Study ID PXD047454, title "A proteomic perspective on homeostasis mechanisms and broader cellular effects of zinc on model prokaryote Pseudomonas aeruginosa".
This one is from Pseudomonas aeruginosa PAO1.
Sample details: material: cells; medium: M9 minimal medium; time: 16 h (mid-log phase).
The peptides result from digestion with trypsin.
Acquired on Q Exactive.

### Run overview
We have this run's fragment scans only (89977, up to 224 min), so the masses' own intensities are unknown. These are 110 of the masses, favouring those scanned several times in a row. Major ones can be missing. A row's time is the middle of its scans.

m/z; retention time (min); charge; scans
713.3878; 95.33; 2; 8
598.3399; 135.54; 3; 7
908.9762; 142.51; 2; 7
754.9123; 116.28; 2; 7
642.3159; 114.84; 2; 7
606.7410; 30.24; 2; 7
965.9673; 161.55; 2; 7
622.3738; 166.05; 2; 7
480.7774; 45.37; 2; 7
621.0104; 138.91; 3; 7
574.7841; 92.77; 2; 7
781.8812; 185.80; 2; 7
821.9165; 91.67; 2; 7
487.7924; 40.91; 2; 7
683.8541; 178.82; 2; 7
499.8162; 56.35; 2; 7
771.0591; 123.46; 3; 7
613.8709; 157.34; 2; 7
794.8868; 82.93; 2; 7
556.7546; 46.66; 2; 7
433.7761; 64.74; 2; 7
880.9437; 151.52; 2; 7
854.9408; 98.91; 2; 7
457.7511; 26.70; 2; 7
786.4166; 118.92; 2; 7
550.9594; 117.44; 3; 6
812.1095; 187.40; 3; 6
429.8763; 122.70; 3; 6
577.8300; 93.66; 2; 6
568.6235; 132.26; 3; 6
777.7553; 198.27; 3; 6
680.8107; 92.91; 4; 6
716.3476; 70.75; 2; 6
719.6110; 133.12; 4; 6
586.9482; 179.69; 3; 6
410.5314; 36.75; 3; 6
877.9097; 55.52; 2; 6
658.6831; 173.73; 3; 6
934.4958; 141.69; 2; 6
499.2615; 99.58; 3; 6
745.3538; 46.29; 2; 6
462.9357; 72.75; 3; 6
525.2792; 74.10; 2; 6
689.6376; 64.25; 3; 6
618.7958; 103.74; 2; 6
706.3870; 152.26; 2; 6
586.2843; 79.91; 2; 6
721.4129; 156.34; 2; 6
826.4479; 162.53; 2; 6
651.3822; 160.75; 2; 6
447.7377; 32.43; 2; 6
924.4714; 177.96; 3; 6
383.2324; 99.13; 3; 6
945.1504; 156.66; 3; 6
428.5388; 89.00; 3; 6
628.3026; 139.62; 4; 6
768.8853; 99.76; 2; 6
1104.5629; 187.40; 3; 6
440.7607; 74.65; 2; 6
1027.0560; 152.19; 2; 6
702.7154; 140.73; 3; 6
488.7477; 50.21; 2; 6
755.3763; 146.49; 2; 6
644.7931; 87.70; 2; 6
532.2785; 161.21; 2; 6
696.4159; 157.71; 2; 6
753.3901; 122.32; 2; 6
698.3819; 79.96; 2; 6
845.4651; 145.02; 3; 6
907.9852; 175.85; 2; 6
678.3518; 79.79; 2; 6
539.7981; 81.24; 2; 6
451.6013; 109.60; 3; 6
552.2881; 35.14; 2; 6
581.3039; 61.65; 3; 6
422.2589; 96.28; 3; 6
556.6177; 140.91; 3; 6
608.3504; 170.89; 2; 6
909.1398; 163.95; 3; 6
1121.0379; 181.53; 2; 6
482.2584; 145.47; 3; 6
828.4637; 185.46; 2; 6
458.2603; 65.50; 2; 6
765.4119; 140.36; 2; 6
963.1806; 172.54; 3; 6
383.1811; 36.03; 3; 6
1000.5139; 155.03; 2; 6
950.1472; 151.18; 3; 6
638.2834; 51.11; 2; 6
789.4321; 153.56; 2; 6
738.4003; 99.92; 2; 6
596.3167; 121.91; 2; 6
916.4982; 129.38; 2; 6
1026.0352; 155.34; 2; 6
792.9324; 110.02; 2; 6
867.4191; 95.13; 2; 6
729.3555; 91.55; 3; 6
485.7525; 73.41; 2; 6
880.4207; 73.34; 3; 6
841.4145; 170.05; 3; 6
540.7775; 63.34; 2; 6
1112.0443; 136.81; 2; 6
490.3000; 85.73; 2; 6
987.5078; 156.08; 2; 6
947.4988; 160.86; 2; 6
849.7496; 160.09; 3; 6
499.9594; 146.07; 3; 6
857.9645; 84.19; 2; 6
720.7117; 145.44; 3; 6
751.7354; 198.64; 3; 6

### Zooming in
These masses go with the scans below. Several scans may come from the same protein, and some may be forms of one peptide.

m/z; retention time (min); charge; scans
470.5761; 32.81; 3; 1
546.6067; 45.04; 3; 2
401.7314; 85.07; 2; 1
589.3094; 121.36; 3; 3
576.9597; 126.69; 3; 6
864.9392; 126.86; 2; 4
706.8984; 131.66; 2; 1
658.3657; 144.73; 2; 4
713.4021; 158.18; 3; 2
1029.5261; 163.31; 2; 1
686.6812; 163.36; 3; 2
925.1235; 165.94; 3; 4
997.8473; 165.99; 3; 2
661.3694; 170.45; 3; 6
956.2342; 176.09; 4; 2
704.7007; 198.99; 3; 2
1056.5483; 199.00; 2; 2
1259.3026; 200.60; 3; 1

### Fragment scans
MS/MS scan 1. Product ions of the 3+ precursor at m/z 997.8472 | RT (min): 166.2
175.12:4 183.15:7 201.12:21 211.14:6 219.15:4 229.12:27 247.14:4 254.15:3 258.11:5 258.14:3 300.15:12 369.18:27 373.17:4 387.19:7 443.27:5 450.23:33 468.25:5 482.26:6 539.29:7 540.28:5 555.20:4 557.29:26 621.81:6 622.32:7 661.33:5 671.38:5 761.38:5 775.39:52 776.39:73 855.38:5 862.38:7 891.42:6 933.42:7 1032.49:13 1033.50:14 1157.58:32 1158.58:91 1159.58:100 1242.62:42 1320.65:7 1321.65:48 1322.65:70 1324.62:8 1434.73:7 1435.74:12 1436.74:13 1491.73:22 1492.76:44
Matched peaks: no ion series assigned
Call: not identified

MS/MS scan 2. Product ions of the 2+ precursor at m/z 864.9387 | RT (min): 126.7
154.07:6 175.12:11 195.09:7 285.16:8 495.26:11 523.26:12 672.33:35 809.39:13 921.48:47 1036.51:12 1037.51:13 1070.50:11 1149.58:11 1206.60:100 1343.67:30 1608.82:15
Matched peaks: y1 (175.12) | y9 (921.48) | y10 (1036.51) | y11 (1149.58) | y12 (1206.60) | y13 (1343.67) | y13^2 (672.33) | b3 (285.16) | b5 (523.26) | a5 (495.26) | internal-HG (195.09) | y10 iso1 (1037.51)
Call: GINTHGLDGVEAFAATR - highly likely

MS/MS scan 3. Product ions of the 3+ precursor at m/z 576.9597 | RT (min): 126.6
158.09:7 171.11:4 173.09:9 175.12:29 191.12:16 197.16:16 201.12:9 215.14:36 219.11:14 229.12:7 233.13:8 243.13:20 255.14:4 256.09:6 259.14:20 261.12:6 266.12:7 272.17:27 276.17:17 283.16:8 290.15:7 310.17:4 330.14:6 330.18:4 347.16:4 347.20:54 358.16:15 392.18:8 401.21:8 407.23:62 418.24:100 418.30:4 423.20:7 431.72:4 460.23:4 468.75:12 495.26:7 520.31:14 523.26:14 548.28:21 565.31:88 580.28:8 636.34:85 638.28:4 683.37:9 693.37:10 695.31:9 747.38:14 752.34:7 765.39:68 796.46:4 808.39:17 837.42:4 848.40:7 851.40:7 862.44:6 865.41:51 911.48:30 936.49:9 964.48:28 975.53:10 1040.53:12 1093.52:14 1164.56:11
Matched peaks: y1 (175.12) | y2 (276.17) | y3 (347.20) | y4 (418.24) | y5 (565.31) | y5^2 (283.16) | y6 (636.34) | y7 (765.39) | b2 (171.11) | b5 (523.26) | b6 (580.28) | b7 (693.37) | b8 (808.39) | b9 (865.41) | b10 (964.48) | b11 (1093.52) | b12 (1164.56) | y1-NH3 (158.09) | y2-NH3 (259.14) | y3-NH3 (330.18) | y4-NH3 (401.21) | y5-NH3 (548.28) | y7-H2O (747.38) | a5 (495.26) | a9 (837.42) | a10 (936.49) | internal-AT (173.09) | internal-AF-CO (191.12) | internal-LD-CO (201.12) | internal-AF (219.11) | internal-LD (229.12) | internal-AFA (290.15) | internal-HGLD (423.20)
Call: GINTHGLDGVEAFAATR - almost certain

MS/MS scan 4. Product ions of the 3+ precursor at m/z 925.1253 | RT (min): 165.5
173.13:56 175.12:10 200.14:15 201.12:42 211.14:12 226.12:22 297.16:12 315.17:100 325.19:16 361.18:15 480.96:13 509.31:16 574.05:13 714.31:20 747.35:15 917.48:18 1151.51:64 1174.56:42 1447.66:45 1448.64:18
Matched peaks: y1 (175.12) | y3 (361.18) | y6 (714.31) | y10 (1151.51) | y13 (1447.66) | b2 (201.12) | b3 (315.17) | b3-H2O (297.16) | a2 (173.13) | internal-IP (211.14) | internal-QP (226.12) | internal-NIP (325.19)
Call: SLNIPLNALFDQPAQPQPDSHEGER - highly likely

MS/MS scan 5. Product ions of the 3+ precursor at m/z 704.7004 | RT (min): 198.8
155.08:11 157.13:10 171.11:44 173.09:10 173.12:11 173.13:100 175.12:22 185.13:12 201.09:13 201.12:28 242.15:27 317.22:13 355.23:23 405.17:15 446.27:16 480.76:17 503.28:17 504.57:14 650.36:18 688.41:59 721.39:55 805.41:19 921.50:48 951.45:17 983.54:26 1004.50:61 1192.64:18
Matched peaks: y3 (317.22) | y5 (503.28) | y6 (650.36) | y7 (721.39) | y9 (921.50) | y12 (1192.64) | b2 (201.12) | a2 (173.13) | internal-AL-CO (157.13) | internal-LG (171.11) | internal-AE-CO (173.09) | internal-AL (185.13) | internal-AE (201.09) | internal-VAA (242.15) | internal-ALVA (355.23) | internal-AFAD (405.17)
Call: SLGEYSALVAAESLAFADAVK - highly likely

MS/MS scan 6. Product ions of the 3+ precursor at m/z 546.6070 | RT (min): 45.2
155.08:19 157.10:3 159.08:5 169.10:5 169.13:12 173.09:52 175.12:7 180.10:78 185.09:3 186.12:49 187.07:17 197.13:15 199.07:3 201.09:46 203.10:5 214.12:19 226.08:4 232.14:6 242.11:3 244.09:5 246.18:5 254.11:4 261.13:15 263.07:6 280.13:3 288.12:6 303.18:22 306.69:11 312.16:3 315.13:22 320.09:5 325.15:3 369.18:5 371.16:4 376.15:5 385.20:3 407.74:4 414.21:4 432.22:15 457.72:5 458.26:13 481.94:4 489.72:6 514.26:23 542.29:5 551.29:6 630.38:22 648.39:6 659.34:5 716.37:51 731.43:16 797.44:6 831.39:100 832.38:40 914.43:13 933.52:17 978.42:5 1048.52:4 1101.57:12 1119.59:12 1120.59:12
Matched peaks: no ion series assigned
Call: unassigned
Part of the spectrum fits: LM(ox)DGLNEAGR [z=2] - y1 (175.12) | y2 (232.14) | b2 (261.13) | y3 (303.18) | b3 (376.15) | y4 (432.22) | y6 (659.34) | y7 (716.37) | y8 (831.39)

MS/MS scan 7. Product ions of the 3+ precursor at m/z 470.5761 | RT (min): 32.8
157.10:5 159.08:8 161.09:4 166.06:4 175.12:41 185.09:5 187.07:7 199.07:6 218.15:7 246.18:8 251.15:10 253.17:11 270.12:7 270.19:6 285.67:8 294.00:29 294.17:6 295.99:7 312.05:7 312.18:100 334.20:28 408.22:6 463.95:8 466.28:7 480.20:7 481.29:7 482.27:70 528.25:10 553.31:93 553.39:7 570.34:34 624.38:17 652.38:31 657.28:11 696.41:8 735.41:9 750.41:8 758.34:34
Matched peaks: y1 (175.12) | y2 (312.18) | y4 (528.25) | y6 (758.34) | b2 (270.19) | b4 (482.27) | b5 (553.31) | b6 (652.38) | y2-H2O (294.17) | b2-NH3 (253.17) | b7-H2O (735.41) | internal-DA-CO (159.08) | internal-DA (187.07)
Call: LRPDAVTETDHR - almost certain

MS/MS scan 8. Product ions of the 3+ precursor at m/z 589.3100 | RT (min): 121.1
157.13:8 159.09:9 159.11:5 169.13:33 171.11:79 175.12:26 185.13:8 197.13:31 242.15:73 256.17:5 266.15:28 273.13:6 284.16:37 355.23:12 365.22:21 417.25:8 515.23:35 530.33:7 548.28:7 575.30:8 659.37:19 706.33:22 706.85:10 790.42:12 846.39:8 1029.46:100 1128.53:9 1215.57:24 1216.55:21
Matched peaks: y1 (175.12) | y4 (548.28) | y8 (1029.46) | y8^2 (515.23) | y9 (1128.53) | y10 (1215.57) | b2 (171.11) | b3 (242.15) | b4 (355.23) | internal-AL-CO (157.13) | internal-PV-CO (169.13) | internal-AL (185.13) | internal-PV (197.13) | internal-PVS-H2O (266.15) | internal-PVS (284.16)
Call: AVALPVSVPSHC(cam)ELMR - almost certain

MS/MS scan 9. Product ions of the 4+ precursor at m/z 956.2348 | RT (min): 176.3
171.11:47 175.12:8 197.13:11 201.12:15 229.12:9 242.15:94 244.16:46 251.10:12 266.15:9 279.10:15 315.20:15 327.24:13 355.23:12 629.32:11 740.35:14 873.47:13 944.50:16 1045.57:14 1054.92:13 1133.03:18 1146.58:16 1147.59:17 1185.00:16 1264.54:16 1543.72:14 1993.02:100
Matched peaks: y2 (244.16) | y3 (315.20) | b2 (171.11) | b3 (242.15) | b4 (355.23) | a4 (327.24)
Call: AVALPVSVPSHC(cam)ELM(ox)RPAAEQFAASVESLQWQAPK at M+1 - about even

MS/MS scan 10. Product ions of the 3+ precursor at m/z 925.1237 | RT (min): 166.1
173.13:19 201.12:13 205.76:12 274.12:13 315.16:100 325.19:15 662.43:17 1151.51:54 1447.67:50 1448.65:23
Same precursor as scan 4. The peaks in common include scan 4's b2, b3, y10 and y13.
Matched peaks: y10 (1151.51) | y13 (1447.67) | b2 (201.12) | b3 (315.16) | a2 (173.13) | internal-NIP (325.19)
Call: SLNIPLNALFDQPAQPQPDSHEGER - about even

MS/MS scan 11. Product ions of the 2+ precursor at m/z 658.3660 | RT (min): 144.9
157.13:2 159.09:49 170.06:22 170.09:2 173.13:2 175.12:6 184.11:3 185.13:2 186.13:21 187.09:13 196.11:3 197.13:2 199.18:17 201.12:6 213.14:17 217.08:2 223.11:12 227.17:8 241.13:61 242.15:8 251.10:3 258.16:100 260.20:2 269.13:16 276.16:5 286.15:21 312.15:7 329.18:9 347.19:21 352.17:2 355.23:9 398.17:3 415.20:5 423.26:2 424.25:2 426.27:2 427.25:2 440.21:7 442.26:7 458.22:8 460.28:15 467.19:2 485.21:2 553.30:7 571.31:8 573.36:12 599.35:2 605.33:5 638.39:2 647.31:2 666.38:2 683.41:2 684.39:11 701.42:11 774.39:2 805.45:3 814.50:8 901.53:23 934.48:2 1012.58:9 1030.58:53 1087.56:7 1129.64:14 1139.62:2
Matched peaks: y2 (276.16) | y3 (347.19) | y4 (460.28) | y5 (573.36) | y6 (701.42) | y7 (814.50) | y8 (901.53) | y9 (1030.58) | y10 (1129.64) | b2 (286.15) | b3 (415.20) | y3-H2O (329.18) | y4-H2O (442.26) | y6-H2O (683.41) | y6-NH3 (684.39) | a2 (258.16) | internal-LA-CO (157.13) | internal-SI-CO (173.13) | internal-LA (185.13) | internal-LL-CO (199.18) | internal-SI (201.12) | internal-ES (217.08) | internal-LL (227.17) | internal-IQ (242.15) | internal-IQL (355.23) | internal-QLLA (426.27) | internal-LLAE (427.25) | internal-ESIQ (458.22) | imm W (159.09)
Call: WVESIQLLAEK - almost certain

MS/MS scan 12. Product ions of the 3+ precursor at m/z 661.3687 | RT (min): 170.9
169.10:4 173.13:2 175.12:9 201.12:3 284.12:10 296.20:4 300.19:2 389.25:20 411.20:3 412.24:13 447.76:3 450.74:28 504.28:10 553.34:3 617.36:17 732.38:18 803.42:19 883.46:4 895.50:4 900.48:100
Matched peaks: y1 (175.12) | y3 (389.25) | y4 (504.28) | y5 (617.36) | y6 (732.38) | y7 (803.42) | y8 (900.48) | y8^2 (450.74) | b2 (201.12) | y8-NH3 (883.46) | b3-H2O (296.20) | a2 (173.13) | internal-PA (169.10) | internal-PAD (284.12) | internal-SLV (300.19)
Call: ISLVQNVSAAVPADLDTLR - highly likely

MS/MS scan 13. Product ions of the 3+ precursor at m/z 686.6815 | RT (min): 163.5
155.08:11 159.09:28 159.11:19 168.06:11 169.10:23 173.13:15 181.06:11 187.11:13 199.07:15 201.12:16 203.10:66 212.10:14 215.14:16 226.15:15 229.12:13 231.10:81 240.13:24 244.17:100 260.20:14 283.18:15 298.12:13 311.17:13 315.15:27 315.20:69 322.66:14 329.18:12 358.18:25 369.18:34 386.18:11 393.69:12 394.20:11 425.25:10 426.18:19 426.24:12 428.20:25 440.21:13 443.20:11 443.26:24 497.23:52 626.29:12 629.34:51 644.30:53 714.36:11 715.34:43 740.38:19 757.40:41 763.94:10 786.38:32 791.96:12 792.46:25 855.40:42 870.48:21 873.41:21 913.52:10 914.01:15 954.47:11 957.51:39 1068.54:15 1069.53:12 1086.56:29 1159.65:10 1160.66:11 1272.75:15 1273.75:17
Matched peaks: y2 (244.17) | y3 (315.20) | y4 (443.26) | y5 (629.34) | y6 (757.40) | y7 (870.48) | y8 (957.51) | y9 (1086.56) | b2 (169.10) | b3 (240.13) | b4 (369.18) | b5 (497.23) | b6 (644.30) | b7 (715.34) | b8 (786.38) | b9 (873.41) | y2-H2O (226.15) | y4-H2O (425.25) | y4-NH3 (426.24) | y6-NH3 (740.38) | y9-H2O (1068.54) | y9-NH3 (1069.53) | b6-H2O (626.29) | b9-H2O (855.40) | b10-H2O (954.47) | internal-SV-CO (159.11) | internal-SL-CO (173.13) | internal-SV (187.11) | internal-SL (201.12) | internal-VE (229.12) | internal-SLQ-H2O (311.17) | internal-QW (315.15) | internal-SLQ (329.18) | internal-WQA (386.18) | internal-QWQ (443.20) | imm W (159.09)
Call: PAAEQFAASVESLQWQAPK - almost certain

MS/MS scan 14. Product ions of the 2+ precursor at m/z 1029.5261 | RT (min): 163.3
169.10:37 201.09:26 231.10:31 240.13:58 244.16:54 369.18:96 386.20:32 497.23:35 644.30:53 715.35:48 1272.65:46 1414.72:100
The same neutral mass as scan 13, in a different charge state and at about the same time. Shared peaks include scan 13's b2, b3, b4, b5, b6 and y2.
Matched peaks: y2 (244.16) | y11 (1272.65) | y13 (1414.72) | b2 (169.10) | b3 (240.13) | b4 (369.18) | b5 (497.23) | b6 (644.30) | internal-AE (201.09)
Call: PAAEQFAASVESLQWQAPK - highly likely

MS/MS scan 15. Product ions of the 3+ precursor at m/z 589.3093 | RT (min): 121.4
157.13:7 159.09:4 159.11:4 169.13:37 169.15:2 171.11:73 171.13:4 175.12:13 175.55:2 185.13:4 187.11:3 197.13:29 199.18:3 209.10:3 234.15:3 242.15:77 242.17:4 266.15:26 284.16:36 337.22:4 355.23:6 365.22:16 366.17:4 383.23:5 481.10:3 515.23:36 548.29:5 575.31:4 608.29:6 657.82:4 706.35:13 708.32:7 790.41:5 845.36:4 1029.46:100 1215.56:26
The same precursor as scan 8 and at about the same time. Recurring here: scan 8's b2, b3, b4, y1, y4, y8, y8^2 and y10.
Matched peaks: y1 (175.12) | y4 (548.29) | y5 (708.32) | y6 (845.36) | y8 (1029.46) | y8^2 (515.23) | y10 (1215.56) | y10^2 (608.29) | y11^2 (657.82) | y12^2 (706.35) | b2 (171.11) | b3 (242.15) | b4 (355.23) | b4-H2O (337.22) | internal-AL-CO (157.13) | internal-VS-CO (159.11) | internal-PV-CO (169.13) | internal-AL (185.13) | internal-VS (187.11) | internal-PV (197.13) | internal-PVS-H2O (266.15) | internal-PVS (284.16) | internal-PVSV (383.23)
Call: AVALPVSVPSHC(cam)ELMR - almost certain

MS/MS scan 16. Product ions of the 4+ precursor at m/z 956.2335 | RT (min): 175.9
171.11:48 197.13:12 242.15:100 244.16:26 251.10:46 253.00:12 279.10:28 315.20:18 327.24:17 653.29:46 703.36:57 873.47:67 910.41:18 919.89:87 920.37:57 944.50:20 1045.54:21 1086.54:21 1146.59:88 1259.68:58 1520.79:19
Matched peaks: y2 (244.16) | y3 (315.20) | y9 (1086.54) | b2 (171.11) | b3 (242.15)
Call: AVALPVSVPSHC(cam)ELM(ox)RPAAEQFAASVESLQWQAPK at M+1 - about even

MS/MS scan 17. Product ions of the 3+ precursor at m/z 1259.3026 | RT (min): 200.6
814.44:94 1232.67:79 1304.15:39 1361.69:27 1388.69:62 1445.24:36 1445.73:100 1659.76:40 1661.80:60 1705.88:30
Matched peaks: y7 (814.44) | y11 (1232.67) | y12 (1361.69) | y16 (1705.88) | y26^2 (1388.69) | y27^2 (1445.24) | y27^2 iso1 (1445.73)
Call: TTETLNNILGLIDQMQAVDTSGVEPLAHPLEATQR - about even

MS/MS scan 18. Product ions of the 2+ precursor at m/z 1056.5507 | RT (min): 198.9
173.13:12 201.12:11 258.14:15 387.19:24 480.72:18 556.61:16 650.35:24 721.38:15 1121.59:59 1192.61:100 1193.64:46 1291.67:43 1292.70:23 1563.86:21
Same neutral mass as scan 5, in a different charge state and at about the same time. Recurring here: scan 5's b2, y6, y7 and y12.
Matched peaks: y6 (650.35) | y7 (721.38) | y11 (1121.59) | y12 (1192.61) | y13 (1291.67) | b2 (201.12) | b3 (258.14) | b4 (387.19) | a2 (173.13)
Call: SLGEYSALVAAESLAFADAVK - highly likely

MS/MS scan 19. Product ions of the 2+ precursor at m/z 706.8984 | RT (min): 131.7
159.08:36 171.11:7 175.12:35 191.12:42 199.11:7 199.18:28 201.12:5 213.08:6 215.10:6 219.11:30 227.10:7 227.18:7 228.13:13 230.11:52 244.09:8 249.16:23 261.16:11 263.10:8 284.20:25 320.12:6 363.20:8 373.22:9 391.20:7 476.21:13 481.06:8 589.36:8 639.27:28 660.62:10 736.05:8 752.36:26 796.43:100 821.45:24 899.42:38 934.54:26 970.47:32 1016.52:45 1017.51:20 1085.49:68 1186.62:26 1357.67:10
Matched peaks: y1 (175.12) | y8 (796.43) | y10 (1016.52) | y12 (1186.62) | b2 (227.18) | b3 (284.20) | a2 (199.18) | internal-GLG (228.13) | internal-GLGY (391.20)
Call: LIGLGYPGGPEIAR - highly likely

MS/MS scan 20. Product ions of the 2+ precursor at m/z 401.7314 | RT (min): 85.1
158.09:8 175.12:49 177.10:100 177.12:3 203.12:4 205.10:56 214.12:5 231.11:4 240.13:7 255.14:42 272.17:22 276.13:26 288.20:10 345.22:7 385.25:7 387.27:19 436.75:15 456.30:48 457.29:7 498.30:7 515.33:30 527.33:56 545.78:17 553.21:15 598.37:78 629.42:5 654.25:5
Matched peaks: y1 (175.12) | y2 (272.17) | y3 (385.25) | y4 (456.30) | y5 (527.33) | y6 (598.37) | b2 (205.10) | b3 (276.13) | y1-NH3 (158.09) | y2-NH3 (255.14) | a2 (177.10) | internal-AAA (214.12)
Call: GFAAALPR - almost certain

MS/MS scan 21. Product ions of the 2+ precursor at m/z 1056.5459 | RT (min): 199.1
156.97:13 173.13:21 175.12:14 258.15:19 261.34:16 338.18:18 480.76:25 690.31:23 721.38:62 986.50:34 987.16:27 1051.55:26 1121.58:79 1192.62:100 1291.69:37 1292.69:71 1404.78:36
The same precursor as scan 18 and at about the same time. Recurring here: scan 18's b3, y7, y11, y12 and y13.
Matched peaks: y7 (721.38) | y11 (1121.58) | y12 (1192.62) | y13 (1291.69) | y14 (1404.78) | b3 (258.15) | b7-H2O (690.31) | a2 (173.13)
Call: SLGEYSALVAAESLAFADAVK - highly likely

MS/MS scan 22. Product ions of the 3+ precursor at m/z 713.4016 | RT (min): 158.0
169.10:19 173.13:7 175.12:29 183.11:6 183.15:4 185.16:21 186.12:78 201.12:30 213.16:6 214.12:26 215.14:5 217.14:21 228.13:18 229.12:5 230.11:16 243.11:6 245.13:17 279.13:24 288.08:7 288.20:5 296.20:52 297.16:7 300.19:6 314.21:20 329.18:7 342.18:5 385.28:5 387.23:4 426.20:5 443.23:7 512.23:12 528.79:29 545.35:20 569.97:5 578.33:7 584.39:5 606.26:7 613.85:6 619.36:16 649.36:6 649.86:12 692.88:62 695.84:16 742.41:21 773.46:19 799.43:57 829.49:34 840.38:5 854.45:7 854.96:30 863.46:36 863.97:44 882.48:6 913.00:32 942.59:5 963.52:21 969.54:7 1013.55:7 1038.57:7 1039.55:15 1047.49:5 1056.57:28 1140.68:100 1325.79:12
Against scan 12, the neutral mass is about 156.10 Da heavier. The peaks in common include scan 12's b2 and y1. Moved by the same mass, divided by the ion's charge: that scan's y3 to 545.35 (y4 here), y5 to 773.46 (y6 here), y8 to 1056.57 (y9 here), y8^2 to 528.79 (y9^2 here).
Matched peaks: y1 (175.12) | y4 (545.35) | y6 (773.46) | y6^2 (387.23) | y9 (1056.57) | y9^2 (528.79) | y10^2 (578.33) | y11^2 (613.85) | y12^2 (649.36) | y13^2 (692.88) | y14^2 (742.41) | y15^2 (799.43) | y16^2 (863.46) | y17^2 (913.00) | y18^2 (969.54) | b2 (201.12) | b3 (314.21) | y9-H2O (1038.57) | y9-NH3 (1039.55) | b2-H2O (183.11) | b3-H2O (296.20) | a2 (173.13) | internal-PA (169.10) | internal-LV-CO (185.16) | internal-NV-CO (186.12) | internal-LV (213.16) | internal-NV (214.12) | internal-TL (215.14) | internal-VQ (228.13) | internal-DL (229.12) | internal-SAA (230.11) | internal-QN (243.11) | internal-SLV (300.19) | internal-VSAA (329.18) | internal-VQN (342.18) | internal-PADLD (512.23) | y16^2 iso1 (863.97)
Call: ISLVQNVSAAVPADLDTLRR - almost certain

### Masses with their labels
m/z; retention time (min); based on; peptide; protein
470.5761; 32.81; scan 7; LRPDAVTETDHR; gatC
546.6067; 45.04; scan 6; unknown; -
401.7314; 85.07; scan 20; GFAAALPR; Probable glycosyl transferase (Q9HUG1)
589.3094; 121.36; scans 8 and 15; AVALPVSVPSHC(cam)ELMR; fabD
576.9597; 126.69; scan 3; GINTHGLDGVEAFAATR; fabD
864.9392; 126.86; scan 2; GINTHGLDGVEAFAATR; fabD
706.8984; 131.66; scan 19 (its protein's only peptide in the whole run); LIGLGYPGGPEIAR; tsaD (rests on one peptide)
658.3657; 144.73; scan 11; WVESIQLLAEK; fabD
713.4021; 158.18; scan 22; ISLVQNVSAAVPADLDTLRR; fabD
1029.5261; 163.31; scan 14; PAAEQFAASVESLQWQAPK; fabD
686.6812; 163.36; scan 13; PAAEQFAASVESLQWQAPK; fabD
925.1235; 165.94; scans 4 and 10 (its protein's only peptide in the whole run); SLNIPLNALFDQPAQPQPDSHEGER; Probable transcriptional regulator (Q9HVS2) (rests on one peptide)
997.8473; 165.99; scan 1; unknown; -
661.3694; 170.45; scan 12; ISLVQNVSAAVPADLDTLR; fabD
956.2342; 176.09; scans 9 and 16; AVALPVSVPSHC(cam)ELM(ox)RPAAEQFAASVESLQWQAPK at M+1 (uncertain); fabD, if the peptide is right
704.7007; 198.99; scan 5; SLGEYSALVAAESLAFADAVK; fabD
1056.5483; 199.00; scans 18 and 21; SLGEYSALVAAESLAFADAVK; fabD
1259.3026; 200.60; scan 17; TTETLNNILGLIDQMQAVDTSGVEPLAHPLEATQR (uncertain); gatC, if the peptide is right

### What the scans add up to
- Scans 2, 3, 5, 8, 11, 12, 13, 14, 15, 18, 21 and 22: 7 peptides of Malonyl CoA-acyl carrier protein transacylase (fabD, G3XCZ6). These scans cover residues 93-113, 192-246, 258-268 and 292-308 of its 312 residues. Scans 9 and 16 may belong here too.